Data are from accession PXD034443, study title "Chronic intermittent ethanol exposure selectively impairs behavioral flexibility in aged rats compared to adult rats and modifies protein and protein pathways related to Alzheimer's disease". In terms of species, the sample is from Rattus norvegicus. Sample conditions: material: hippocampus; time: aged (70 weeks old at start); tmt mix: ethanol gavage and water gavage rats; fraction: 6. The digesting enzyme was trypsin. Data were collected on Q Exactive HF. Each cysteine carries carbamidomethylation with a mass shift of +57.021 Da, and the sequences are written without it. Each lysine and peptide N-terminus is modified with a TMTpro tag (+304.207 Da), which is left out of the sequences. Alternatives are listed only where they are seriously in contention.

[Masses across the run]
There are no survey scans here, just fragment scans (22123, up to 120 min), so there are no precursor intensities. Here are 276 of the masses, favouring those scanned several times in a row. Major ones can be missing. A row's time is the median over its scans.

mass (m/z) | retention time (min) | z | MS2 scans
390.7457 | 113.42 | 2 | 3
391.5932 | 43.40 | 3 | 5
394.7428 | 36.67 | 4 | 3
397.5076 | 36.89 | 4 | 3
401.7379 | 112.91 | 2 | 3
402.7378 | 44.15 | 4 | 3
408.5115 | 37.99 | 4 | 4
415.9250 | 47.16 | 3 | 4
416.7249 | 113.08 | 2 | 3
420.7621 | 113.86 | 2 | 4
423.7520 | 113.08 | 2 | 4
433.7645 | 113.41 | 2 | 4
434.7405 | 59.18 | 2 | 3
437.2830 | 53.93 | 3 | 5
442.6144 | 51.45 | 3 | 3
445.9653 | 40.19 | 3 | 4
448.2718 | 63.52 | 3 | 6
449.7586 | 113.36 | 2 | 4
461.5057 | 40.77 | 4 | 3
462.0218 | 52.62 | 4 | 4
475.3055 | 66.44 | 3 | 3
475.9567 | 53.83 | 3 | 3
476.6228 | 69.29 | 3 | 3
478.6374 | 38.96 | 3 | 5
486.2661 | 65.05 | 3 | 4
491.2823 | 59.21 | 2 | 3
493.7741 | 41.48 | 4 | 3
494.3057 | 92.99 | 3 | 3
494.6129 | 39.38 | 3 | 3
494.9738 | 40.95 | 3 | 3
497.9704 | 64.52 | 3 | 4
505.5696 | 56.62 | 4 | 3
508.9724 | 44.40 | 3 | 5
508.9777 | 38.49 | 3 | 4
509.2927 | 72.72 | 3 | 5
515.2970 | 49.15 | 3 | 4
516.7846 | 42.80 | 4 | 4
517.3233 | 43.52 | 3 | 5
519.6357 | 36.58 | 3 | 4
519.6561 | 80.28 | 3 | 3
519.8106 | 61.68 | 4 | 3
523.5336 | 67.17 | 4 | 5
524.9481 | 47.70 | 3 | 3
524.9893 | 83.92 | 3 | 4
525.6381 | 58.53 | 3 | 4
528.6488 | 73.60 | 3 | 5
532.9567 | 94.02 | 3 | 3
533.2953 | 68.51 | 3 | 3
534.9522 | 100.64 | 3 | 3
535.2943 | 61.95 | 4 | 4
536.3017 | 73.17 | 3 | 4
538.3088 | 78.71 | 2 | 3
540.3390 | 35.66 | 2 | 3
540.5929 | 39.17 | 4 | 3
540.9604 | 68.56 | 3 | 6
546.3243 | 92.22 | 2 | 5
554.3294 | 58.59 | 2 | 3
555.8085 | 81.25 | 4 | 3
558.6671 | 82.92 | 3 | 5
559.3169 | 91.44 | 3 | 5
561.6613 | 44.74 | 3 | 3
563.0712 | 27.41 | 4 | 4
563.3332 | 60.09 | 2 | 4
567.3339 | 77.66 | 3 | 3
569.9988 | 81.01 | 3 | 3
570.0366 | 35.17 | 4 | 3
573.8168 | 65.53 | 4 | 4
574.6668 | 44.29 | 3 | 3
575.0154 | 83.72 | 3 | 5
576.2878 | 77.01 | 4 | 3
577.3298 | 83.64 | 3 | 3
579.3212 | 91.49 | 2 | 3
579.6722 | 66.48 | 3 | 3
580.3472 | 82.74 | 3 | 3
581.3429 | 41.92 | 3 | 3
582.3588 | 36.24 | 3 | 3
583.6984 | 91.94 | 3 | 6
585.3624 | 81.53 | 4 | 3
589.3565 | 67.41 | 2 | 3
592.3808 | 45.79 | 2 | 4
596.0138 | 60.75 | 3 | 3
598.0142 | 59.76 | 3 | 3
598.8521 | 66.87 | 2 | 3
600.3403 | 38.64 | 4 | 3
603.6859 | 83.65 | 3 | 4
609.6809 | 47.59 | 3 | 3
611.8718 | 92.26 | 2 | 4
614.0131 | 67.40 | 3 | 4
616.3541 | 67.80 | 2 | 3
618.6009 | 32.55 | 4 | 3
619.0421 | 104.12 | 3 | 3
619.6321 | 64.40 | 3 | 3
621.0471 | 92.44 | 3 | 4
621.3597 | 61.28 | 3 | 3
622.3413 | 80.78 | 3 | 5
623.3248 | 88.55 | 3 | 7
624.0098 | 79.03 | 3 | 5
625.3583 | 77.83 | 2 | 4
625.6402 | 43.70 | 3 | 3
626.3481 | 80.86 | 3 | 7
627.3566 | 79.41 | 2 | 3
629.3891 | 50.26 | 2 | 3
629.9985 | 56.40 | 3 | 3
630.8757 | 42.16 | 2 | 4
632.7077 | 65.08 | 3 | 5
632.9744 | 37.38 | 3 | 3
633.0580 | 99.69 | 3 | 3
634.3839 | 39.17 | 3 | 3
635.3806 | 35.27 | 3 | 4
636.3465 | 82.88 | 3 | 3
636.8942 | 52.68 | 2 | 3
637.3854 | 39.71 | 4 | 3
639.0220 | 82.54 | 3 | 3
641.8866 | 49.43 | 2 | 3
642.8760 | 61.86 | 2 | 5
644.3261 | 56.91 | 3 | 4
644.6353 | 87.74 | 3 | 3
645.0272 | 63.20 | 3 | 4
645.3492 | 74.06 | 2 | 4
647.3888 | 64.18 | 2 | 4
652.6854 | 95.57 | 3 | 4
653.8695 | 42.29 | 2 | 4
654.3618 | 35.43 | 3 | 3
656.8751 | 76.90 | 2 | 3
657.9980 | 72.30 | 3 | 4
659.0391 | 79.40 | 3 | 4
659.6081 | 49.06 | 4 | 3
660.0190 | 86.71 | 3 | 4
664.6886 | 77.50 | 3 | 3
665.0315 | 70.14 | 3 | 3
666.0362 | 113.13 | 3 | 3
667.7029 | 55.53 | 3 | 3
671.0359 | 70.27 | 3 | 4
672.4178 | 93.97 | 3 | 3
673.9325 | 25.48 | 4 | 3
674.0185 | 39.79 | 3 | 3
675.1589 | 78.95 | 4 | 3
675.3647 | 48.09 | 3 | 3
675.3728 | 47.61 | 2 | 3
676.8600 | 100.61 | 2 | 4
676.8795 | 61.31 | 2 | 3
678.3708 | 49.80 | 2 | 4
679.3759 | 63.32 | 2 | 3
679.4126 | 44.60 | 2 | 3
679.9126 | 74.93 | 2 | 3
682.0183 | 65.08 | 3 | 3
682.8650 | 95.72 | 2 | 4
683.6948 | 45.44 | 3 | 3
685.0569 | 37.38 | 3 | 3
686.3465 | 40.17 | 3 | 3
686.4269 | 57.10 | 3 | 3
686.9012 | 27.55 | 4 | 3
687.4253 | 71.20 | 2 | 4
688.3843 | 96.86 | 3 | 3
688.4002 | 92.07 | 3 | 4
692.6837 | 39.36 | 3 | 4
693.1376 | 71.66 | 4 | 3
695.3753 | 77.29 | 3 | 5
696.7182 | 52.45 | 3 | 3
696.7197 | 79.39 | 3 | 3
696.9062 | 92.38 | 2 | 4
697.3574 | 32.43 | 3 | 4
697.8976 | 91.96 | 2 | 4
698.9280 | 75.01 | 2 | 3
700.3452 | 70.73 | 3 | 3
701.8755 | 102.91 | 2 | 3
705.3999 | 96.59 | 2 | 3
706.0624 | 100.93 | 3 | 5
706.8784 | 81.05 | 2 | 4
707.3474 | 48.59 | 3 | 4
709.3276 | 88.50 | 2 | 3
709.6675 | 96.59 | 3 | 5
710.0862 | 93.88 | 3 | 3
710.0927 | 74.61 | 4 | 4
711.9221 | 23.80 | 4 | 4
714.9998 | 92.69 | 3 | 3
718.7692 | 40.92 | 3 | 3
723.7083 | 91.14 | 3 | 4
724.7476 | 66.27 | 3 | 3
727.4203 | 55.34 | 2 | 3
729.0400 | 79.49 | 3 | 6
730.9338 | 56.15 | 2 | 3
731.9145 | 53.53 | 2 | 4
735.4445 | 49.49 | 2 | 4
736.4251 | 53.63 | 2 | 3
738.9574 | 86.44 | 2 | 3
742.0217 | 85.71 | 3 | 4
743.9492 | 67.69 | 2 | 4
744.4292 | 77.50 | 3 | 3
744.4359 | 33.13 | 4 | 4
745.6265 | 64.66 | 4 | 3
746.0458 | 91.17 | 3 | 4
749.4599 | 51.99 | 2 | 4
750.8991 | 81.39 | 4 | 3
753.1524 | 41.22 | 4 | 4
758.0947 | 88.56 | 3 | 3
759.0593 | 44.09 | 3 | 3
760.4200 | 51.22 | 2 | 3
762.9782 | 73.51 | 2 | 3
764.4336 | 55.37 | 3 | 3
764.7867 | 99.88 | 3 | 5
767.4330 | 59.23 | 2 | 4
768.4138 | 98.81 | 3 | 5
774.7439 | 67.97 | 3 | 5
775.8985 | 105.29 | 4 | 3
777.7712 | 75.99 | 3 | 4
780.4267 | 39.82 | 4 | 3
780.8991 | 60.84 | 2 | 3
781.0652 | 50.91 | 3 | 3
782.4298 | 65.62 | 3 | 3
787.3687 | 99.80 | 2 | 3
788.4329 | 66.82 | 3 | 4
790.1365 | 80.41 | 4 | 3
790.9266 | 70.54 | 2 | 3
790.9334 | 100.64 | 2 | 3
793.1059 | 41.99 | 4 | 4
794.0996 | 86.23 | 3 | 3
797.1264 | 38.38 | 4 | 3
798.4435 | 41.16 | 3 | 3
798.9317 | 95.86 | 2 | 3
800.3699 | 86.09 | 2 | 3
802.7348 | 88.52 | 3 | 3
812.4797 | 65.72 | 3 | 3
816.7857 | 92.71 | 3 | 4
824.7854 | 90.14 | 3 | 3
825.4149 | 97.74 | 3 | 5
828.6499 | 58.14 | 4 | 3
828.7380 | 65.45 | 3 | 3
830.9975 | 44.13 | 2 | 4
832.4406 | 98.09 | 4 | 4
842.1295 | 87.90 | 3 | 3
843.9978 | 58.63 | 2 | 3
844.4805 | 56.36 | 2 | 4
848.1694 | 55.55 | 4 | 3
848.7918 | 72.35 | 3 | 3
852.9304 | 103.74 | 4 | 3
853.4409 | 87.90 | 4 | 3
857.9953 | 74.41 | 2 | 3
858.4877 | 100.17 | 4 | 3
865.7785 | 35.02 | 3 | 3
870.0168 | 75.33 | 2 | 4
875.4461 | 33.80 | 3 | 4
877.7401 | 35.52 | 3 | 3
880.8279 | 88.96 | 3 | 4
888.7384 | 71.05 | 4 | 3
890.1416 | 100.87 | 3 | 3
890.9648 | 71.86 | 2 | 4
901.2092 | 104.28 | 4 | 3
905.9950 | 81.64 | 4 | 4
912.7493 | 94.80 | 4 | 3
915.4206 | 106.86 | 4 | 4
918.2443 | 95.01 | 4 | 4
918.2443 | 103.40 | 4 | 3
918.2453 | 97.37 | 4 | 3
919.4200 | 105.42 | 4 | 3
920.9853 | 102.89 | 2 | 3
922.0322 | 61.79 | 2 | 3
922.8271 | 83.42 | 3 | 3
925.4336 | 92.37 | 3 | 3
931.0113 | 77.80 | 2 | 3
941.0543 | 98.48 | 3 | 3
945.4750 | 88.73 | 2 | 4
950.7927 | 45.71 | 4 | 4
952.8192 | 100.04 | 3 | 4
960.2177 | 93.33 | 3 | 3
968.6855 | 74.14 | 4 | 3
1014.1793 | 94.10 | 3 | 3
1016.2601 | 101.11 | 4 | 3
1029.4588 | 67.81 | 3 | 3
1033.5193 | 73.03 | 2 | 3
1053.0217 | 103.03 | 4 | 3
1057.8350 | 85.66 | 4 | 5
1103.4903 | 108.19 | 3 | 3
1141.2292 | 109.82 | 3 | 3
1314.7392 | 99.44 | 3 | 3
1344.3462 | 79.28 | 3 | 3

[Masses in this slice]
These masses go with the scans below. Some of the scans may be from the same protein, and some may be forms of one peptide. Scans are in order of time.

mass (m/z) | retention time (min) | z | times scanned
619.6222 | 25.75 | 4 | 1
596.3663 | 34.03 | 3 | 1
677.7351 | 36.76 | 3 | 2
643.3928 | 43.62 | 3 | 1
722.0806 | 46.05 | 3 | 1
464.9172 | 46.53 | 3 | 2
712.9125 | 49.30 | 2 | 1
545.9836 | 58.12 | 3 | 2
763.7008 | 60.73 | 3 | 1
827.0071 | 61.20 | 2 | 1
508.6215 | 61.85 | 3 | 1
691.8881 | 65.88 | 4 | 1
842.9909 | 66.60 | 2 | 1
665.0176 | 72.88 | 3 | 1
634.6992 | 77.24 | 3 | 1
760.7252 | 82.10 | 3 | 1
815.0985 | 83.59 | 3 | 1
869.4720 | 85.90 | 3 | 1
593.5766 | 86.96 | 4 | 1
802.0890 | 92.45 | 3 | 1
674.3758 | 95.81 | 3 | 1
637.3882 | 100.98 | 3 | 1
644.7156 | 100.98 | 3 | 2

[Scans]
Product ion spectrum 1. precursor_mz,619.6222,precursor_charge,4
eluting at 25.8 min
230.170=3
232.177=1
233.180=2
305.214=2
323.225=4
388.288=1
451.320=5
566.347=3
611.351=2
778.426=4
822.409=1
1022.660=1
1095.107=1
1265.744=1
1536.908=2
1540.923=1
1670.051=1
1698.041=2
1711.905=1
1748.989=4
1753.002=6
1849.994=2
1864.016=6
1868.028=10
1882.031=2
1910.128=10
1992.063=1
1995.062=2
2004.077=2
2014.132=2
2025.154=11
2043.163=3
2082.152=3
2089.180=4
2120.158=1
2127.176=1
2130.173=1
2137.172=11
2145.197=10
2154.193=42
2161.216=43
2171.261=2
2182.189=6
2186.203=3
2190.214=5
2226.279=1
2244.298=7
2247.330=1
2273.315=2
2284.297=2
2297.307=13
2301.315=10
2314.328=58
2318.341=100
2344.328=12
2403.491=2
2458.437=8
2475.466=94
Peaks accounted for: 451.320 -> y1 +K, 566.347 -> y2 +D, 778.426 -> y4 +PD, 1022.660 -> b3 +RKE, 1265.744 -> b5 +EN, 1698.041 -> b6 +K, 1910.128 -> b8 +PD, 2025.154 -> b9 +D, 1670.051 -> a6, 2475.466 -> precursor, 305.214 -> cleaved tag
Proposed peptide: RKEENKPDDK
Probability: 90%
Source protein: Biorientation of chromosomes in cell division 1-like 1 (Bod1l1, M0RC54)

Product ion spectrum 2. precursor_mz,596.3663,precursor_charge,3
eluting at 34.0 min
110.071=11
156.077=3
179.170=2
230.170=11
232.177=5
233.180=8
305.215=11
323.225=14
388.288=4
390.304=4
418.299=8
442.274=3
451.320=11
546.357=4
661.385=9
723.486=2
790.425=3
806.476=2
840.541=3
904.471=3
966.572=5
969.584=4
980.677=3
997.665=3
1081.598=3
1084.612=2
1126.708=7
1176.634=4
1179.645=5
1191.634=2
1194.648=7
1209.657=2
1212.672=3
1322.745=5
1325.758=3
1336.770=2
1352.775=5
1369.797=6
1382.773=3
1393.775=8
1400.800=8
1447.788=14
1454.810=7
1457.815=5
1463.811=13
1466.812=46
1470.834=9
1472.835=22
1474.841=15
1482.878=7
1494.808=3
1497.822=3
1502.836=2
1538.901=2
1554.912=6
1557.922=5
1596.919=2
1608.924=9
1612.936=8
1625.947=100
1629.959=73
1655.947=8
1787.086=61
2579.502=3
Peaks accounted for: 451.320 -> y1 +K, 997.665 -> y3 +NK, 1126.708 -> y4 +E, 1369.797 -> y6 +QD, 418.299 -> b1 +L, 546.357 -> b2 +Q, 661.385 -> b3 +D, 790.425 -> b4 +E, 904.471 -> b5 +N, 1336.770 -> b6 +K, 1352.775 -> y6-NH3, 390.304 -> a1, 1787.086 -> precursor, 305.215 -> cleaved tag
Proposed peptide: LQDENKK
Probability: 90%
Source protein: Thyroid hormone receptor interactor 11 (Trip11, A0A8I5ZKA2)

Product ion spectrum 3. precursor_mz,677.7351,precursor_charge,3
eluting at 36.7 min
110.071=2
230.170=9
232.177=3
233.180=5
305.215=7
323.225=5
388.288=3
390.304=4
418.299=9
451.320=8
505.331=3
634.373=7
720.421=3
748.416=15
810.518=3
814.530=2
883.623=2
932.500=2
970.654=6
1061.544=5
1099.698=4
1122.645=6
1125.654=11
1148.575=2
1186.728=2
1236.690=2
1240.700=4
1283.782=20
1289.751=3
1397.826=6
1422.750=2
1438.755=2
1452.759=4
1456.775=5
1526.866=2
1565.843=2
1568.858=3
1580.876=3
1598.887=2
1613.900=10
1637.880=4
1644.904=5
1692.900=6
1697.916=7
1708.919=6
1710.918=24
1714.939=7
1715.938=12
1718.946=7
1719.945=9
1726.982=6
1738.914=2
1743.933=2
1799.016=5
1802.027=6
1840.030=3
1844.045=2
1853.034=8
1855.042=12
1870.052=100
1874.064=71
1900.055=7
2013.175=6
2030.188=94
Peaks accounted for: 451.320 -> y1 +K, 883.623 -> y2 +K, 970.654 -> y3 +S, 1099.698 -> y4 +E, 1186.728 -> y5 +S, 1283.782 -> y6 +P, 1397.826 -> y7 +N, 1526.866 -> y8 +E, 1613.900 -> y9 +S, 418.299 -> b1 +L, 505.331 -> b2 +S, 634.373 -> b3 +E, 748.416 -> b4 +N, 932.500 -> b6 +PS, 1061.544 -> b7 +E, 1148.575 -> b8 +S, 1580.876 -> b9 +K, 390.304 -> a1, 720.421 -> a4, 305.215 -> cleaved tag
Proposed peptide: LSENPSESKK
Probability: 99%
Source protein: VPS8 subunit of CORVET complex (Vps8, A0A8I5XWN5)

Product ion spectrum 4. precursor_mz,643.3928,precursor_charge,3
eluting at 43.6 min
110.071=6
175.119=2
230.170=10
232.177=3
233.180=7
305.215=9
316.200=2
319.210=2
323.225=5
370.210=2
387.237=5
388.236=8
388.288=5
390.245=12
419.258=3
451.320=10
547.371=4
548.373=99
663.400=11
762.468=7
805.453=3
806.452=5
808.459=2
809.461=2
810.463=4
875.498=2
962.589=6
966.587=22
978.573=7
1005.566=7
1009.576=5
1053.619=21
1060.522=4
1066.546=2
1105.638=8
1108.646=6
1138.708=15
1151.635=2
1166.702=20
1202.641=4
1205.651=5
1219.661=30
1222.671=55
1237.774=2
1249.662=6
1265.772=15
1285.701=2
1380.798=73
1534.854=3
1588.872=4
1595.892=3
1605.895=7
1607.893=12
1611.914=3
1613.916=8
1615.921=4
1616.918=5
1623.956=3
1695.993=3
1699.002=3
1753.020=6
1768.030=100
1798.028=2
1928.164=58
Peaks accounted for: 451.320 -> y1 +K, 548.373 -> y2 +P, 663.400 -> y3 +D, 762.468 -> y4 +V, 962.589 -> y6 +SI, 419.258 -> b1 +N, 966.587 -> b3 +KN(deam), 1053.619 -> b4 +S, 1166.702 -> b5 +I, 1265.772 -> b6 +V, 1380.798 -> b7 +D, 1138.708 -> a5, 1237.774 -> a6, 1928.164 -> precursor, 305.215 -> cleaved tag
Proposed peptide: NKN(deam)SIVDPK
Probability: 98%
Source protein: 1-phosphatidylinositol 4,5-bisphosphate phosphodiesterase delta-1 (Plcd1, P10688)

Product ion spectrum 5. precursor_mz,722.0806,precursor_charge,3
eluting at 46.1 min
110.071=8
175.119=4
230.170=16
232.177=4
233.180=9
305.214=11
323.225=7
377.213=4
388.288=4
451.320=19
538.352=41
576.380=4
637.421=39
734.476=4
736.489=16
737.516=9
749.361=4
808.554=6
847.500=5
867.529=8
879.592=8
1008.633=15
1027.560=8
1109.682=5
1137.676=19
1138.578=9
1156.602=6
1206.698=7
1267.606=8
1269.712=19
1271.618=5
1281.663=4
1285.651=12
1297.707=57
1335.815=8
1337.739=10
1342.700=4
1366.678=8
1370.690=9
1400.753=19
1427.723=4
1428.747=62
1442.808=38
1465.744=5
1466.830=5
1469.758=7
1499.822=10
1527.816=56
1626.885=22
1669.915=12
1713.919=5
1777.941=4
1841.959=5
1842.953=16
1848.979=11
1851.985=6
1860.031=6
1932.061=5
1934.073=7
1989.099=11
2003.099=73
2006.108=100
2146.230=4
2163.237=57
Peaks accounted for: 451.320 -> y1 +K, 538.352 -> y2 +S, 637.421 -> y3 +V, 736.489 -> y4 +V, 867.529 -> y5 +M, 1027.560 -> y6 +C, 1156.602 -> y7 +E, 1285.651 -> y8 +E, 1427.723 -> y10 +AA, 737.516 -> b1 +K, 808.554 -> b2 +A, 879.592 -> b3 +A, 1008.633 -> b4 +E, 1137.676 -> b5 +E, 1297.707 -> b6 +C, 1428.747 -> b7 +M, 1527.816 -> b8 +V, 1626.885 -> b9 +V, 1713.919 -> b10 +S, 1109.682 -> a5, 1269.712 -> a6, 1400.753 -> a7, 1499.822 -> a8, 305.214 -> cleaved tag
Proposed peptide: KAAEECMVVSK
Probability: 99%
Source protein: Sterile alpha motif domain containing 9 like (Samd9l, A0A8I6AKY8)

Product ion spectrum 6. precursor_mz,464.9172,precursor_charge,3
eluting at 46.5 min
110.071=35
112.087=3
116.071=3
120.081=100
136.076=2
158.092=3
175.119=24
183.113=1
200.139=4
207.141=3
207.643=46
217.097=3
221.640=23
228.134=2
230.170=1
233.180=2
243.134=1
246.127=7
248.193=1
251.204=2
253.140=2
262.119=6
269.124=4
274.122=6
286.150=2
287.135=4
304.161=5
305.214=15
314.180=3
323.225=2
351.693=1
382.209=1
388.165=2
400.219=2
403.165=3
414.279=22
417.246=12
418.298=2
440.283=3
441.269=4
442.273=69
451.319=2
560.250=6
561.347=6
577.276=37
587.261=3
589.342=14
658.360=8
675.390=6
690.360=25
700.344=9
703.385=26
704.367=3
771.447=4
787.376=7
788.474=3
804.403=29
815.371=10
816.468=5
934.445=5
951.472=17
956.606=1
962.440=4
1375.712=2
Peaks accounted for: 175.119 -> y1 +R, 304.161 -> y2 +E, 417.246 -> y3 +L, 577.276 -> y4 +C, 690.360 -> y5 +I, 804.403 -> y6 +N, 951.472 -> y7 +F, 442.273 -> b1 +H, 221.640 -> b1^2, 589.342 -> b2 +F, 703.385 -> b3 +N, 816.468 -> b4 +I, 158.092 -> y1-NH3, 286.150 -> y2-H2O, 287.135 -> y2-NH3, 400.219 -> y3-NH3, 560.250 -> y4-NH3, 787.376 -> y6-NH3, 934.445 -> y7-NH3, 414.279 -> a1, 561.347 -> a2, 675.390 -> a3, 788.474 -> a4, 200.139 -> NI-CO internal, 228.134 -> NI internal, 243.134 -> LE internal, 246.127 -> IC-CO internal, 262.119 -> FN internal, 274.122 -> IC internal, 388.165 -> NIC internal, 403.165 -> CLE internal, 110.071 -> imm. H, 112.087 -> imm. R-NH3, 120.081 -> imm. F, 305.214 -> cleaved tag
Proposed peptide: HFNICLER
Probability: 99%
Source protein: Double C2-like domain-containing protein alpha (Doc2a, P70611)

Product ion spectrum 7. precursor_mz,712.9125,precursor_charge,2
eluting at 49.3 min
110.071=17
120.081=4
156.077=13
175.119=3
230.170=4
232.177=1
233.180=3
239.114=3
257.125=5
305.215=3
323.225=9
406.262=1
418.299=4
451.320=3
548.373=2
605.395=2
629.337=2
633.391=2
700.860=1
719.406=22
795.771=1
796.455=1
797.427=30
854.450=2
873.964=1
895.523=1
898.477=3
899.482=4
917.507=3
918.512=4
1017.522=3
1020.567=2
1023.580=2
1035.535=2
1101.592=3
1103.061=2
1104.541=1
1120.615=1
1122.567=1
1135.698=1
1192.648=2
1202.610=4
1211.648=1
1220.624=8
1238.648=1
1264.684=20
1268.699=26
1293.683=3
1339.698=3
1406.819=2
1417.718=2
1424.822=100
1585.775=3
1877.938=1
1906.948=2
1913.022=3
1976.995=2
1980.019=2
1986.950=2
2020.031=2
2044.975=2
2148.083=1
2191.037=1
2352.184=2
Peaks accounted for: 175.119 -> y1 +R, 406.262 -> b1 +T, 633.391 -> b4 +GAV, 796.455 -> b5 +Y, 895.523 -> b6 +V, 1023.580 -> b8 +GA, 605.395 -> a4, 1424.822 -> precursor, 305.215 -> cleaved tag
Proposed peptide: TGAVYVGAINR
Probability: 90%
Source protein: Plexin-A2 (Plxna2, D3ZWP6)

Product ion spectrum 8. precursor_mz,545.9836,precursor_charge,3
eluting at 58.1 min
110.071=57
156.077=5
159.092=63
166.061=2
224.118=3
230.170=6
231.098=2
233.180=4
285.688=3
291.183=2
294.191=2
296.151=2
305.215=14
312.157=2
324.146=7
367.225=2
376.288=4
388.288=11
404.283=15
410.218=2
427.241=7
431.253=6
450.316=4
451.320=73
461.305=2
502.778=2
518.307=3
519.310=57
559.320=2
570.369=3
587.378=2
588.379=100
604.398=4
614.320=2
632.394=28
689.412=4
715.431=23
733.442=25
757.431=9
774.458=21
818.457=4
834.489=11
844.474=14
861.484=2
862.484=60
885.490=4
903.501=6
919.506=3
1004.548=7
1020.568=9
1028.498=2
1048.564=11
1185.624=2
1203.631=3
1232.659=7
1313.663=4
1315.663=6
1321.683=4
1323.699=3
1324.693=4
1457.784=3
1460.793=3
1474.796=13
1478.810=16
Peaks accounted for: 451.320 -> y1 +K, 588.379 -> y2 +H, 774.458 -> y3 +W, 903.501 -> y4 +E, 1004.548 -> y5 +T, 502.778 -> y5^2, 559.320 -> y6^2 +I, 1232.659 -> y7 +D, 404.283 -> b1 +V, 519.310 -> b2 +D, 632.394 -> b3 +I, 733.442 -> b4 +T, 862.484 -> b5 +E, 1048.564 -> b6 +W, 1185.624 -> b7 +H, 570.369 -> y2-H2O, 757.431 -> y3-NH3, 885.490 -> y4-H2O, 715.431 -> b4-H2O, 844.474 -> b5-H2O, 376.288 -> a1, 604.398 -> a3, 834.489 -> a5, 1020.568 -> a6, 231.098 -> TE internal, 296.151 -> WH-CO internal, 324.146 -> WH internal, 110.071 -> imm. H, 159.092 -> imm. W, 305.215 -> cleaved tag
Proposed peptide: VDITEWHK
Probability: 99%
Source protein: Dihydropyrimidinase-related protein 2 (Dpysl2, P47942)

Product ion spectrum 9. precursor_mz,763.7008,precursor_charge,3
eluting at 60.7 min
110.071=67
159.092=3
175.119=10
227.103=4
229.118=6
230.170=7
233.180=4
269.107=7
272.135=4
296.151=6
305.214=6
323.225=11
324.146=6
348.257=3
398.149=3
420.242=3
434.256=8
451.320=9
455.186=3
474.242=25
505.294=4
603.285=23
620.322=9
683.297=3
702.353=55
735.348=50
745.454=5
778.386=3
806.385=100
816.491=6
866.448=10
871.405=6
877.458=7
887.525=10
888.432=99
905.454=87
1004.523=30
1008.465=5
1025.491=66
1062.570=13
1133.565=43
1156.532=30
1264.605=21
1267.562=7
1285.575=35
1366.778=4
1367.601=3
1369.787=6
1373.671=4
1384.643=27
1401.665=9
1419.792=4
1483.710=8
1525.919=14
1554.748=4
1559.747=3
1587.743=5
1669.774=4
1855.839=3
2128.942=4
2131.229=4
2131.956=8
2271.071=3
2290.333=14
Peaks accounted for: 175.119 -> y1 +R, 474.242 -> y4 +GQN, 603.285 -> y5 +E, 702.353 -> y6 +V, 888.432 -> y7 +W, 1025.491 -> y8 +H, 1156.532 -> y9 +M, 1285.575 -> y10 +E, 1384.643 -> y11 +V, 1483.710 -> y12 +V, 1554.748 -> y13 +A, 1669.774 -> y14 +D, 1855.839 -> y16 +AD, 434.256 -> b1 +E, 505.294 -> b2 +A, 620.322 -> b3 +D, 735.348 -> b4 +D, 806.385 -> b5 +A, 905.454 -> b6 +V, 1004.523 -> b7 +V, 1133.565 -> b8 +E, 1264.605 -> b9 +M, 1401.665 -> b10 +H, 1587.743 -> b11 +W, 272.135 -> y2-NH3, 871.405 -> y7-NH3, 1008.465 -> y8-NH3, 1267.562 -> y10-H2O, 778.386 -> a5, 877.458 -> a6, 1373.671 -> a10, 1559.747 -> a11, 229.118 -> VE internal, 269.107 -> MH internal, 296.151 -> HW-CO internal, 324.146 -> HW internal, 398.149 -> EMH internal, 455.186 -> MHW internal, 110.071 -> imm. H, 159.092 -> imm. W, 305.214 -> cleaved tag
Proposed peptide: EADDAVVEMHWVEGQNR
Probability: 99%
Source protein: U6 small nuclear RNA (adenine-(43)-N(6))-methyltransferase (Mettl16, D3Z9M1)

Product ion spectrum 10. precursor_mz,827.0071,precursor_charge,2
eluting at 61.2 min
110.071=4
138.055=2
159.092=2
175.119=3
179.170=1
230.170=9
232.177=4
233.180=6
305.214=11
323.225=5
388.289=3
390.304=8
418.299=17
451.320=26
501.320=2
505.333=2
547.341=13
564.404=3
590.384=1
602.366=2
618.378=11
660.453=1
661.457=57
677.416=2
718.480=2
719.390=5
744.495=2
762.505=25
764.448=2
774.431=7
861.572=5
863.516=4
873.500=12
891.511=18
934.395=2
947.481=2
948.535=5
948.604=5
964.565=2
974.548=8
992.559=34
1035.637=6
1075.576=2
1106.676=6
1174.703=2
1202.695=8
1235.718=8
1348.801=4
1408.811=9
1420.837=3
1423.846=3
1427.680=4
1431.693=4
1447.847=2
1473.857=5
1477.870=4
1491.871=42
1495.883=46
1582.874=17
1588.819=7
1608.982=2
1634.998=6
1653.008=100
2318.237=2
Peaks accounted for: 451.320 -> y1 +K, 564.404 -> y2 +I, 661.457 -> y3 +P, 762.505 -> y4 +T, 861.572 -> y5 +V, 948.604 -> y6 +S, 1035.637 -> y7 +S, 1106.676 -> y8 +A, 1235.718 -> y9 +E, 418.299 -> b1 +I, 547.341 -> b2 +E, 618.378 -> b3 +A, 891.511 -> b6 +SSV, 992.559 -> b7 +T, 1202.695 -> b9 +PI, 744.495 -> y4-H2O, 774.431 -> b5-H2O, 873.500 -> b6-H2O, 974.548 -> b7-H2O, 390.304 -> a1, 590.384 -> a3, 863.516 -> a6, 964.565 -> a7, 1174.703 -> a9, 1653.008 -> precursor, 305.214 -> cleaved tag
Proposed peptide: IEASSVTPIK
Probability: 99%
Source protein: Rab effector MyRIP (Myrip, Q7TNY7)

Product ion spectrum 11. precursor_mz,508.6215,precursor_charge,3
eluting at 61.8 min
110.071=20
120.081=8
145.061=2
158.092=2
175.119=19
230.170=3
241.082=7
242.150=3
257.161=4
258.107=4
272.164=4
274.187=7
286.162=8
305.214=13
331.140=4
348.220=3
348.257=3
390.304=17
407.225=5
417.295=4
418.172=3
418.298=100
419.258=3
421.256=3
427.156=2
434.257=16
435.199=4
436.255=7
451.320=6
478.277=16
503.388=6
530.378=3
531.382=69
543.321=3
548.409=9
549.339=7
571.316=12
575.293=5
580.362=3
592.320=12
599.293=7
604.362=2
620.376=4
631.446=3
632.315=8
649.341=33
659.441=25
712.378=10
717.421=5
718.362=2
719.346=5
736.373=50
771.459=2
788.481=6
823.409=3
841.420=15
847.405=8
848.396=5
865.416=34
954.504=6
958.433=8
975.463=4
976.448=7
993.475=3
Peaks accounted for: 175.119 -> y1 +R, 274.187 -> y2 +V, 421.256 -> y3 +F, 478.277 -> y4 +G, 592.320 -> y5 +N, 649.341 -> y6 +G, 736.373 -> y7 +S, 865.416 -> y8 +E, 993.475 -> y9 +Q, 418.298 -> b1 +L, 531.382 -> b2 +L, 659.441 -> b3 +Q, 788.481 -> b4 +E, 158.092 -> y1-NH3, 257.161 -> y2-NH3, 575.293 -> y5-NH3, 632.315 -> y6-NH3, 718.362 -> y7-H2O, 719.346 -> y7-NH3, 847.405 -> y8-H2O, 848.396 -> y8-NH3, 975.463 -> y9-H2O, 976.448 -> y9-NH3, 771.459 -> b4-NH3, 390.304 -> a1, 503.388 -> a2, 631.446 -> a3, 145.061 -> SG internal, 242.150 -> LQ internal, 258.107 -> QE internal, 120.081 -> imm. F, 305.214 -> cleaved tag
Proposed peptide: LLQESGNGFVR
Probability: 99%
Source protein: 1-phosphatidylinositol 4,5-bisphosphate phosphodiesterase delta-1 (Plcd1, P10688)

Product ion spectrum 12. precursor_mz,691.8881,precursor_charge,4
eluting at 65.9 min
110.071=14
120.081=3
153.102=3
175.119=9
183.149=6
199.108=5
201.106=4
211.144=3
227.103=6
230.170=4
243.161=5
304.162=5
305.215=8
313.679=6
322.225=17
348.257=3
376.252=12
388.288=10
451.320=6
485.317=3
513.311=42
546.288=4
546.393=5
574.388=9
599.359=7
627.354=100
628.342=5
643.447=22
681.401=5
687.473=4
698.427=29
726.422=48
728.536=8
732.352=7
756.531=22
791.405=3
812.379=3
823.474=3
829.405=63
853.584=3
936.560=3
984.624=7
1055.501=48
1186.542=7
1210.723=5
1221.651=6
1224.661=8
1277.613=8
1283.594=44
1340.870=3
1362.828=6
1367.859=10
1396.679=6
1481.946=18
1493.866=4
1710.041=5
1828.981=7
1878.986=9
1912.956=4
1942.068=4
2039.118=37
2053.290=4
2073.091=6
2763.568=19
Peaks accounted for: 175.119 -> y1 +R, 304.162 -> y2 +E, 546.288 -> y4 +LE, 732.352 -> y6 +GE, 829.405 -> y7 +P, 1055.501 -> y9 +PE, 1186.542 -> y10 +M, 1283.594 -> y11 +P, 1396.679 -> y12 +L, 1828.981 -> y13 +K, 1942.068 -> y14 +L, 2039.118 -> y15 +P, 376.252 -> b1 +A, 513.311 -> b2 +H, 627.354 -> b3 +N, 726.422 -> b4 +V, 823.474 -> b5 +P, 936.560 -> b6 +L, 1481.946 -> b8 +KL, 1710.041 -> b10 +PM, 812.379 -> y7-NH3, 348.257 -> a1, 485.317 -> a2, 599.359 -> a3, 698.427 -> a4, 183.149 -> PL-CO internal, 199.108 -> PE-CO internal, 211.144 -> PL internal, 227.103 -> PE internal, 546.393 -> LK internal, 643.447 -> PLK internal, 756.531 -> PLKL internal, 853.584 -> PLKLP internal, 984.624 -> PLKLPM internal, 110.071 -> imm. H, 305.215 -> cleaved tag
Proposed peptide: AHNVPLKLPMPEPGELEER
Probability: 99%
Source protein: Formin-like 2 (Fmnl2, A0ABK0LBX3)

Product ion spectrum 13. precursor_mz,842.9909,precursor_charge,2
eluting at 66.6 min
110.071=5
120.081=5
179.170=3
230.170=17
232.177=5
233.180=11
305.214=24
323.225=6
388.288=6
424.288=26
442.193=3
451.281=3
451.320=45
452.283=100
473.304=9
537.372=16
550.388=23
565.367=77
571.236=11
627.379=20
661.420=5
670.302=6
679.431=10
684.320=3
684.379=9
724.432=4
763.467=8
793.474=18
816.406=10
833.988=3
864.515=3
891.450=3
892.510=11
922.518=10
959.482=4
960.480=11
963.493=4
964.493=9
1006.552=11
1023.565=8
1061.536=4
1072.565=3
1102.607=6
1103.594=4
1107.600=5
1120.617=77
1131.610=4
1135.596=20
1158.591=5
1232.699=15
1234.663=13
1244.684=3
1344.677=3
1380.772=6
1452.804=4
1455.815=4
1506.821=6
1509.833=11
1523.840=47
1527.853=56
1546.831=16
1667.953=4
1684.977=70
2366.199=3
Peaks accounted for: 451.320 -> y1 +K, 550.388 -> y2 +V, 679.431 -> y3 +E, 793.474 -> y4 +N, 922.518 -> y5 +E, 1023.565 -> y6 +T, 1120.617 -> y7 +P, 452.283 -> b1 +F, 565.367 -> b2 +L, 763.467 -> b4 +PT, 892.510 -> b5 +E, 1006.552 -> b6 +N, 1135.596 -> b7 +E, 1234.663 -> b8 +V, 661.420 -> y3-H2O, 1102.607 -> y7-H2O, 1103.594 -> y7-NH3, 424.288 -> a1, 537.372 -> a2, 864.515 -> a5, 1107.600 -> a7, 833.988 -> precursor-H2O^2, 1684.977 -> precursor, 442.193 -> PTEN internal, 571.236 -> PTENE internal, 670.302 -> PTENEV internal, 120.081 -> imm. F, 305.214 -> cleaved tag
Proposed peptide: FLPTENEVK
Probability: 99%
Source protein: Formin-like 2 (Fmnl2, A0ABK0LBX3)

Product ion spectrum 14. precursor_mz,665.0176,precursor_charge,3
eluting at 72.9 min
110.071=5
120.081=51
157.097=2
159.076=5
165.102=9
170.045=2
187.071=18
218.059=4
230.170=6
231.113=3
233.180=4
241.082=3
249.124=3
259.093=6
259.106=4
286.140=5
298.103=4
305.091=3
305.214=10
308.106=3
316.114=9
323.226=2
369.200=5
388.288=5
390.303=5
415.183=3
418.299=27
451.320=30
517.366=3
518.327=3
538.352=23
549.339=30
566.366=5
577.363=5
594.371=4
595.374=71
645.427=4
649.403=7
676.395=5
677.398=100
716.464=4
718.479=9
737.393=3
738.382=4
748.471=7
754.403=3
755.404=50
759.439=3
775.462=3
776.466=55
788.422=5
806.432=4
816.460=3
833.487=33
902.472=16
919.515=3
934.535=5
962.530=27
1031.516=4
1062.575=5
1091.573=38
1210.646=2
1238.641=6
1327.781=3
Peaks accounted for: 451.320 -> y1 +K, 538.352 -> y2 +S, 595.374 -> y3 +G, 755.404 -> y4 +C, 902.472 -> y5 +F, 1031.516 -> y6 +E, 418.299 -> b1 +L, 549.339 -> b2 +M, 677.398 -> b3 +Q, 776.466 -> b4 +V, 833.487 -> b5 +G, 962.530 -> b6 +E, 1091.573 -> b7 +E, 1238.641 -> b8 +F, 577.363 -> y3-H2O, 737.393 -> y4-H2O, 738.382 -> y4-NH3, 369.200 -> y4-H2O^2, 759.439 -> b4-NH3, 816.460 -> b5-NH3, 390.303 -> a1, 649.403 -> a3, 748.471 -> a4, 934.535 -> a6, 1210.646 -> a8, 157.097 -> VG internal, 159.076 -> GE-CO internal, 187.071 -> GE internal, 218.059 -> CG internal, 241.082 -> EE-H2O internal, 259.093 -> EE internal, 286.140 -> VGE internal, 298.103 -> GEE-H2O internal, 305.091 -> CGS internal, 308.106 -> FC internal, 316.114 -> GEE internal, 415.183 -> VGEE internal, 120.081 -> imm. F, 305.214 -> cleaved tag
Proposed peptide: LMQVGEEFCGSK
Probability: 99%
Source protein: Syndetin (Vps50, F1LSG8)

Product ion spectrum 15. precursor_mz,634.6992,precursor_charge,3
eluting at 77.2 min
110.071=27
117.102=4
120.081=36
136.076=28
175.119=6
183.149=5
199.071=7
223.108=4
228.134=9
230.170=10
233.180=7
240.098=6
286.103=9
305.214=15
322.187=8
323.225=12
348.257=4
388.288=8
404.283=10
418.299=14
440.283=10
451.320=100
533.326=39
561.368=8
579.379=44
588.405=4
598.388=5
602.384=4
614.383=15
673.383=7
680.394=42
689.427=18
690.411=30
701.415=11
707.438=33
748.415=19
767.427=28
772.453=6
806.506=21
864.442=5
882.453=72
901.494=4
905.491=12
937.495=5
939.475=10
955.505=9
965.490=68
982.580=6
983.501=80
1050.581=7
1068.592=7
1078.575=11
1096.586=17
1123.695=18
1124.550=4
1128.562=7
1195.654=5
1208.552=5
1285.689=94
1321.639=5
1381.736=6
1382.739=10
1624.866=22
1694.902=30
Peaks accounted for: 451.320 -> y1 +K, 579.379 -> y2 +Q, 707.438 -> y3 +Q, 806.506 -> y4 +V, 418.299 -> b1 +L, 533.326 -> b2 +D, 680.394 -> b3 +F, 767.427 -> b4 +S, 882.453 -> b5 +D, 983.501 -> b6 +T, 1096.586 -> b7 +I, 1195.654 -> b8 +V, 561.368 -> y2-H2O, 689.427 -> y3-H2O, 690.411 -> y3-NH3, 864.442 -> b5-H2O, 965.490 -> b6-H2O, 1078.575 -> b7-H2O, 955.505 -> a6, 1068.592 -> a7, 228.134 -> VQ internal, 120.081 -> imm. F, 305.214 -> cleaved tag
Proposed peptide: LDFSDTIVQQK
Probability: 99%
Source protein: protein kinase C (Pkn2, A0ABK0LLU6)

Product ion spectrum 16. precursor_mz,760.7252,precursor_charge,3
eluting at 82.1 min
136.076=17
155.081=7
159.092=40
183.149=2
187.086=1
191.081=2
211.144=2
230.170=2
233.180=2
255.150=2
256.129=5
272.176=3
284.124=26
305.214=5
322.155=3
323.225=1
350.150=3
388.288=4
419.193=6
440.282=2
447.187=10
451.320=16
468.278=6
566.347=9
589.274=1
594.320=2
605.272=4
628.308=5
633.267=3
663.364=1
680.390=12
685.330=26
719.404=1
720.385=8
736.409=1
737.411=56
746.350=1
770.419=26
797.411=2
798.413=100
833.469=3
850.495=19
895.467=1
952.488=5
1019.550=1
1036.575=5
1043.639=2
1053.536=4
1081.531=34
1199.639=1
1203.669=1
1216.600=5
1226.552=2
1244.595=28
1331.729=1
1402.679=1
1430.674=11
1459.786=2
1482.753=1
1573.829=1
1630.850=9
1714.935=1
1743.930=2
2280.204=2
Peaks accounted for: 451.320 -> y1 +K, 566.347 -> y2 +D, 680.390 -> y3 +N, 737.411 -> y4 +G, 850.495 -> y5 +L, 1036.575 -> y6 +W, 1199.639 -> y7 +Y, 1482.753 -> y10 +PGE, 468.278 -> b1 +Y, 628.308 -> b2 +C, 685.330 -> b3 +G, 798.413 -> b4 +L, 895.467 -> b5 +P, 952.488 -> b6 +G, 1081.531 -> b7 +E, 1244.595 -> b8 +Y, 1430.674 -> b9 +W, 663.364 -> y3-NH3, 719.404 -> y4-H2O, 720.385 -> y4-NH3, 833.469 -> y5-NH3, 1019.550 -> y6-NH3, 440.282 -> a1, 770.419 -> a4, 1053.536 -> a7, 1216.600 -> a8, 1402.679 -> a9, 155.081 -> PG internal, 183.149 -> LP-CO internal, 211.144 -> LP internal, 284.124 -> PGE internal, 322.155 -> YW-CO internal, 350.150 -> YW internal, 447.187 -> PGEY internal, 633.267 -> PGEYW internal, 746.350 -> PGEYWL internal, 136.076 -> imm. Y, 159.092 -> imm. W, 305.214 -> cleaved tag
Proposed peptide: YCGLPGEYWLGNDK
Probability: 99%
Source protein: Fibrinogen beta chain (Fgb, P14480)

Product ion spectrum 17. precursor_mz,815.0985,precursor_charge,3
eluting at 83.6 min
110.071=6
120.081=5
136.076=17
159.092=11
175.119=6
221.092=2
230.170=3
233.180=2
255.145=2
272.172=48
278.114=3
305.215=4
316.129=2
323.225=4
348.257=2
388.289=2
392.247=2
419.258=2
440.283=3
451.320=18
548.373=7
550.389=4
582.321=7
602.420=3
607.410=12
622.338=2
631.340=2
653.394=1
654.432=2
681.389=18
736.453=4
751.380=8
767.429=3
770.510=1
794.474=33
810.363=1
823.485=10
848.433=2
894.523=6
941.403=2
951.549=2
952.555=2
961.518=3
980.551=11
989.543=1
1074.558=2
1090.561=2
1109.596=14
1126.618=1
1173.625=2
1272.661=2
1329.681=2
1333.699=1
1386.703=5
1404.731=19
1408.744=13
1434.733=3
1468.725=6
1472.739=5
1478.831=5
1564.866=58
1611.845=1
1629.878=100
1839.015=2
Peaks accounted for: 451.320 -> y1 +K, 550.389 -> y2 +V, 607.410 -> y3 +G, 736.453 -> y4 +E, 823.485 -> y5 +S, 894.523 -> y6 +A, 419.258 -> b1 +N, 582.321 -> b2 +Y, 681.389 -> b3 +V, 794.474 -> b4 +L, 980.551 -> b5 +W, 1109.596 -> b6 +E, 1272.661 -> b7 +Y, 1329.681 -> b8 +G, 1386.703 -> b9 +G, 653.394 -> a3, 952.555 -> a5, 278.114 -> YGG internal, 136.076 -> imm. Y, 159.092 -> imm. W, 305.215 -> cleaved tag
Proposed peptide: NYVLWEYGGYASEGVK
Probability: 99%
Source protein: Spondin-1 (Spon1, P35446)

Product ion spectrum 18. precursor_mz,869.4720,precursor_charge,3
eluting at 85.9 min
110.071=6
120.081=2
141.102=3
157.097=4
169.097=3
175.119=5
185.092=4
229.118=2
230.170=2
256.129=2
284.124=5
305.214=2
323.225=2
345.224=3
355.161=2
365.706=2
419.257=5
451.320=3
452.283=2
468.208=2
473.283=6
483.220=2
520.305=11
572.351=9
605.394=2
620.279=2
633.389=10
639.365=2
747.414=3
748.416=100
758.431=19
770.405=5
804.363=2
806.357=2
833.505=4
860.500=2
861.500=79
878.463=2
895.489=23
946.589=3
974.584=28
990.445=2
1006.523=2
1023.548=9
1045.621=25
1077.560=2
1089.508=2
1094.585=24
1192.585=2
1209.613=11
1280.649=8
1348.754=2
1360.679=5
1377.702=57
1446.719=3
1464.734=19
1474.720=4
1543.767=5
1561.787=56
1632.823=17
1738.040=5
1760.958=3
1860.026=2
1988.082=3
Peaks accounted for: 175.119 -> y1 +R, 345.224 -> y3 +GL, 473.283 -> y4 +Q, 572.351 -> y5 +V, 758.431 -> y6 +W, 895.489 -> y7 +H, 1023.548 -> y8 +Q, 1094.585 -> y9 +A, 1209.613 -> y10 +D, 1280.649 -> y11 +A, 1377.702 -> y12 +P, 1464.734 -> y13 +S, 1561.787 -> y14 +P, 1632.823 -> y15 +A, 419.257 -> b1 +N, 520.305 -> b2 +T, 633.389 -> b3 +L, 748.416 -> b4 +D, 861.500 -> b5 +L, 974.584 -> b6 +I, 1045.621 -> b7 +A, 878.463 -> y7-NH3, 1006.523 -> y8-NH3, 1077.560 -> y9-NH3, 1192.585 -> y10-NH3, 1360.679 -> y12-NH3, 1446.719 -> y13-H2O, 1543.767 -> y14-H2O, 605.394 -> a3, 833.505 -> a5, 946.589 -> a6, 141.102 -> AP-CO internal, 157.097 -> PS-CO internal, 169.097 -> AP internal, 185.092 -> PS internal, 229.118 -> LD internal, 256.129 -> APS internal, 284.124 -> PAD internal, 355.161 -> PADA internal, 468.208 -> PSPAD internal, 483.220 -> PADAQ internal, 620.279 -> PADAQH internal, 110.071 -> imm. H, 305.214 -> cleaved tag
Proposed peptide: NTLDLIAPSPADAQHWVQGLR
Probability: 99%
Source protein: 1-phosphatidylinositol 4,5-bisphosphate phosphodiesterase delta-1 (Plcd1, P10688)

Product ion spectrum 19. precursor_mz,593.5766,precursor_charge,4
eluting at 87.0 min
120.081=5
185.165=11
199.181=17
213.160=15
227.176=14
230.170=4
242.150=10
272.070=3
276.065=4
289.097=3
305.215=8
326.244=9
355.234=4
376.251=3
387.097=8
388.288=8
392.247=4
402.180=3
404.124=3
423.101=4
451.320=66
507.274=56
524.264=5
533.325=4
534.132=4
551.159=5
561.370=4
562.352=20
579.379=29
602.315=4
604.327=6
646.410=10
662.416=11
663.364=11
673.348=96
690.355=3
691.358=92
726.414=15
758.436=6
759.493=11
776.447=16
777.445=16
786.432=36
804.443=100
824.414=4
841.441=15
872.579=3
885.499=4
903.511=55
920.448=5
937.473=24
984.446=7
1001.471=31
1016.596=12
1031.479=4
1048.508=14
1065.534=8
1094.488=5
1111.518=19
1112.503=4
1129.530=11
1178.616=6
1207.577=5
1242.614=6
Peaks accounted for: 451.320 -> y1 +K, 579.379 -> y2 +Q, 726.414 -> y3 +M(ox), 841.441 -> y4 +D, 1001.471 -> y5 +C, 1129.530 -> y6 +Q, 1242.614 -> y7 +L, 392.247 -> b1 +S, 507.274 -> b2 +D, 604.327 -> b3 +P, 691.358 -> b4 +S, 804.443 -> b5 +I, 903.511 -> b6 +V, 1016.596 -> b7 +L, 561.370 -> y2-H2O, 562.352 -> y2-NH3, 662.416 -> y3-CH4SO, 777.445 -> y4-CH4SO, 824.414 -> y4-NH3, 937.473 -> y5-CH4SO, 984.446 -> y5-NH3, 1065.534 -> y6-CH4SO, 1111.518 -> y6-H2O, 1112.503 -> y6-NH3, 1178.616 -> y7-CH4SO, 673.348 -> b4-H2O, 786.432 -> b5-H2O, 885.499 -> b6-H2O, 663.364 -> a4, 776.447 -> a5, 185.165 -> IV-CO internal, 199.181 -> LL-CO internal, 213.160 -> IV internal, 227.176 -> LL internal, 242.150 -> LQ internal, 276.065 -> CD internal, 289.097 -> QC internal, 326.244 -> IVL internal, 355.234 -> LLQ internal, 402.180 -> LQC internal, 404.124 -> QCD internal, 423.101 -> CDM(ox) internal, 551.159 -> QCDM(ox) internal, 305.215 -> cleaved tag
Proposed peptide: SDPSIVLLLQCDM(ox)QK
Probability: 99%
Source protein: Hippocalcin-like protein 4 (Hpcal4, P35332)

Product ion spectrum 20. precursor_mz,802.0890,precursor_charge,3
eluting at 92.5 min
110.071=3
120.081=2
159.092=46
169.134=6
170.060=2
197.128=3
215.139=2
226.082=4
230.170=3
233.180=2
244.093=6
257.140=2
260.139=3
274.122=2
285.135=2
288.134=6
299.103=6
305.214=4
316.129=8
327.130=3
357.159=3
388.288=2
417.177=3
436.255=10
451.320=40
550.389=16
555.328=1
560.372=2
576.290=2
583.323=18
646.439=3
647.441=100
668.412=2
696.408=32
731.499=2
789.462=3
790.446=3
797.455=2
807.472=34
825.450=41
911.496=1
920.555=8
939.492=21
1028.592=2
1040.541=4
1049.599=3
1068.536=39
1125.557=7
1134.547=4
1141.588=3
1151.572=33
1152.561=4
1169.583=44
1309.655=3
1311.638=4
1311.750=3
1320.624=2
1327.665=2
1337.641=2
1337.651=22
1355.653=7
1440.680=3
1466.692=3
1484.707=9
Peaks accounted for: 451.320 -> y1 +K, 550.389 -> y2 +V, 647.441 -> y3 +P, 807.472 -> y4 +C, 920.555 -> y5 +L, 1049.599 -> y6 +E, 436.255 -> b1 +M, 583.323 -> b2 +F, 696.408 -> b3 +L, 825.450 -> b4 +E, 939.492 -> b5 +N, 1068.536 -> b6 +E, 1169.583 -> b7 +T, 1355.653 -> b8 +W, 1484.707 -> b9 +E, 789.462 -> y4-H2O, 790.446 -> y4-NH3, 1151.572 -> b7-H2O, 1152.561 -> b7-NH3, 1337.651 -> b8-H2O, 1466.692 -> b9-H2O, 555.328 -> a2, 668.412 -> a3, 797.455 -> a4, 911.496 -> a5, 1040.541 -> a6, 1141.588 -> a7, 1327.665 -> a8, 169.134 -> PV-CO internal, 197.128 -> PV internal, 226.082 -> EN-H2O internal, 244.093 -> EN internal, 260.139 -> TW-CO internal, 274.122 -> LC internal, 288.134 -> TW internal, 316.129 -> WE internal, 357.159 -> CPV internal, 417.177 -> ETW internal, 120.081 -> imm. F, 159.092 -> imm. W, 305.214 -> cleaved tag
Proposed peptide: MFLENETWELCPVK
Probability: 99%
Source protein: Syndetin (Vps50, F1LSG8)

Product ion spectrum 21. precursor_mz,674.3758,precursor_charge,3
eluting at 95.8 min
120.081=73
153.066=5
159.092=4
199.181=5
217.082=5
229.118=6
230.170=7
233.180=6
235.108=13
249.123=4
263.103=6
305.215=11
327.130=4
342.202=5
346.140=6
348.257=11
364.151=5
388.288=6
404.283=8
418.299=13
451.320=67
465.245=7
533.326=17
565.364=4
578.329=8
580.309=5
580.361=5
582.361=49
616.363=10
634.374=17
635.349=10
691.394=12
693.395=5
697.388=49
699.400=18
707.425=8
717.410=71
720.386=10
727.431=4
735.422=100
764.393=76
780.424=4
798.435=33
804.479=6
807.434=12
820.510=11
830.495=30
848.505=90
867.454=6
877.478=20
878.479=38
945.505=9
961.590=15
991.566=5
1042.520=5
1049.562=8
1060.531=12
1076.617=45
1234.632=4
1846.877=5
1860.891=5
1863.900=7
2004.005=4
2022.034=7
Peaks accounted for: 451.320 -> y1 +K, 582.361 -> y2 +M, 697.388 -> y3 +D, 798.435 -> y4 +T, 945.505 -> y5 +F, 1060.531 -> y6 +D, 418.299 -> b1 +L, 533.326 -> b2 +D, 634.374 -> b3 +T, 735.422 -> b4 +T, 848.505 -> b5 +L, 961.590 -> b6 +I, 1076.617 -> b7 +D, 780.424 -> y4-H2O, 1042.520 -> y6-H2O, 616.363 -> b3-H2O, 717.410 -> b4-H2O, 830.495 -> b5-H2O, 707.425 -> a4, 820.510 -> a5, 217.082 -> DT internal, 229.118 -> ID internal, 235.108 -> DF-CO internal, 249.123 -> FT internal, 263.103 -> DF internal, 342.202 -> LID internal, 346.140 -> DFT-H2O internal, 364.151 -> DFT internal, 120.081 -> imm. F, 305.215 -> cleaved tag
Proposed peptide: LDTTLIDFTDMK
Probability: 99%
Source protein: Ankyrin repeat domain-containing protein 13C-like (Ankrd13c, A0A8I5ZQR9)

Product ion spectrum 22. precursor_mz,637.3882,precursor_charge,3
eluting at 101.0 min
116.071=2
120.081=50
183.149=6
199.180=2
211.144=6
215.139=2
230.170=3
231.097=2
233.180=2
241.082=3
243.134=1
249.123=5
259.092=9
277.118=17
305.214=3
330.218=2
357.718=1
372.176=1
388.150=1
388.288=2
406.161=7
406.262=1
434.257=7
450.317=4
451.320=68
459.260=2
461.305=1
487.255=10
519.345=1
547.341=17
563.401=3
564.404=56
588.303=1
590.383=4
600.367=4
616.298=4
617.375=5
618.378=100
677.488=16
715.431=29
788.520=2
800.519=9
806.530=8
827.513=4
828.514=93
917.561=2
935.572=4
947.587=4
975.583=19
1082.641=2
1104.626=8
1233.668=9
Peaks accounted for: 451.320 -> y1 +K, 564.404 -> y2 +I, 677.488 -> y3 +L, 806.530 -> y4 +E, 935.572 -> y5 +E, 1082.641 -> y6 +F, 434.257 -> b1 +E, 547.341 -> b2 +L, 618.378 -> b3 +A, 715.431 -> b4 +P, 828.514 -> b5 +L, 975.583 -> b6 +F, 1104.626 -> b7 +E, 1233.668 -> b8 +E, 788.520 -> y4-H2O, 917.561 -> y5-H2O, 600.367 -> b3-H2O, 406.262 -> a1, 519.345 -> a2, 590.383 -> a3, 800.519 -> a5, 947.587 -> a6, 183.149 -> PL-CO internal, 211.144 -> PL internal, 215.139 -> EL-CO internal, 231.097 -> EE-CO internal, 241.082 -> EE-H2O internal, 243.134 -> EL internal, 249.123 -> FE-CO internal, 259.092 -> EE internal, 277.118 -> FE internal, 372.176 -> EEL internal, 388.150 -> FEE-H2O internal, 406.161 -> FEE internal, 487.255 -> PLFE internal, 616.298 -> PLFEE internal, 120.081 -> imm. F, 305.214 -> cleaved tag
Proposed peptide: ELAPLFEELIK
Probability: 99%
Source protein: Ragulator complex protein LAMTOR3 (Lamtor3, Q5U204)

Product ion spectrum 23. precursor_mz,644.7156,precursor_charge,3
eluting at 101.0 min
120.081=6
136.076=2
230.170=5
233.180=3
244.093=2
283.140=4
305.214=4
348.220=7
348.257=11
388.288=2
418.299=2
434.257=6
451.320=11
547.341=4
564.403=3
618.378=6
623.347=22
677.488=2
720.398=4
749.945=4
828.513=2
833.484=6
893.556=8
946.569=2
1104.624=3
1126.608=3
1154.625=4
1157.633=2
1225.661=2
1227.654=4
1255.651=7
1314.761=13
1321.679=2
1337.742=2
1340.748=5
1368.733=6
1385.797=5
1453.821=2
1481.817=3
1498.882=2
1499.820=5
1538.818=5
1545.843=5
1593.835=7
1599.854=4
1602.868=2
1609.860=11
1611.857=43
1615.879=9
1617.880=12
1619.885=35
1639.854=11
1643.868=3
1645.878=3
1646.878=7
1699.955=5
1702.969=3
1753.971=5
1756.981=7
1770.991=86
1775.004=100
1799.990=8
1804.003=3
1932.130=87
Peaks accounted for: 451.320 -> y1 +K, 564.403 -> y2 +I, 677.488 -> y3 +L, 1314.761 -> y8, 1385.797 -> y9 +A, 1498.882 -> y10 +L, 749.945 -> y10^2, 434.257 -> b1 +E, 547.341 -> b2 +L, 618.378 -> b3 +A, 828.513 -> b5 +PL, 1104.624 -> b7 +FE, 1255.651 -> b8 +E(na), 1368.733 -> b9 +L, 1481.817 -> b10 +I, 1227.654 -> a8, 1340.748 -> a9, 1453.821 -> a10, 1932.130 -> precursor, 120.081 -> imm. F, 305.214 -> cleaved tag
Proposed peptide: ELAPLFEELIK and a sodium ion in place of a proton (+21.982 Da), position not fixed by the fragments
Probability: 40%
Next best: something else (60%)
Source protein: Ragulator complex protein LAMTOR3 (Lamtor3, Q5U204), if the peptide is right

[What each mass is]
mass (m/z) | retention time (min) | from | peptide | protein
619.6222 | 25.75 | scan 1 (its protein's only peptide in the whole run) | RKEENKPDDK | Bod1l1 (rests on one peptide)
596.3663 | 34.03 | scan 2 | LQDENKK | Trip11
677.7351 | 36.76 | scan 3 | LSENPSESKK | Vps8
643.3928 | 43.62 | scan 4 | NKN(deam)SIVDPK | Plcd1
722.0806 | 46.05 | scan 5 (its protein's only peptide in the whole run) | KAAEECMVVSK | Samd9l (rests on one peptide)
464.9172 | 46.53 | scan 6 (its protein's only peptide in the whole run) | HFNICLER | Doc2a (rests on one peptide)
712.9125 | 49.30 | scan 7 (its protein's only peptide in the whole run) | TGAVYVGAINR | Plxna2 (rests on one peptide)
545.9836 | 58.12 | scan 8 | VDITEWHK | Dpysl2
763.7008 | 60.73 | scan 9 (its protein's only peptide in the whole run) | EADDAVVEMHWVEGQNR | Mettl16 (rests on one peptide)
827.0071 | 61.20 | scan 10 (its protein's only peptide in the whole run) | IEASSVTPIK | Myrip (rests on one peptide)
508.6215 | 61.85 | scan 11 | LLQESGNGFVR | Plcd1
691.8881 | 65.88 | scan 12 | AHNVPLKLPMPEPGELEER | Fmnl2
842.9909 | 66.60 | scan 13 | FLPTENEVK | Fmnl2
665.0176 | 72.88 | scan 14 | LMQVGEEFCGSK | Vps50
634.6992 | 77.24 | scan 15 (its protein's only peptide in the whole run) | LDFSDTIVQQK | Pkn2 (rests on one peptide)
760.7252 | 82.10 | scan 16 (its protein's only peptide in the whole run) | YCGLPGEYWLGNDK | Fgb (rests on one peptide)
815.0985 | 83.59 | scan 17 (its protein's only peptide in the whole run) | NYVLWEYGGYASEGVK | Spon1 (rests on one peptide)
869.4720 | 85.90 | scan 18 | NTLDLIAPSPADAQHWVQGLR | Plcd1
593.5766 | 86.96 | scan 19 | SDPSIVLLLQCDM(ox)QK | Hpcal4
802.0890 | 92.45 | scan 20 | MFLENETWELCPVK | Vps50
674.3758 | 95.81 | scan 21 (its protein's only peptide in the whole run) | LDTTLIDFTDMK | Ankrd13c (rests on one peptide)
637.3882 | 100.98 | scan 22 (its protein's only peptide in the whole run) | ELAPLFEELIK | Lamtor3 (rests on one peptide)
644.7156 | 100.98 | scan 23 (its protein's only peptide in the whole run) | ELAPLFEELIK with a sodium ion in place of a proton (+21.982 Da) (unlocalised) (only a guess) | Lamtor3, if the peptide is right (rests on one peptide)

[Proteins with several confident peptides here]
- Scans 4, 11 and 18: 3 peptides of 1-phosphatidylinositol 4,5-bisphosphate phosphodiesterase delta-1 (Plcd1, P10688). These scans cover residues 106-126, 531-541 and 647-655 of its 756 residues.
- Scans 12 and 13: 2 peptides of Formin-like 2 (Fmnl2, A0ABK0LBX3). These scans cover residues 16-34 and 745-753 of its 1098 residues.
- Scans 14 and 20: 2 peptides of Syndetin (Vps50, F1LSG8). These scans cover residues 422-433 and 462-475 of its 964 residues.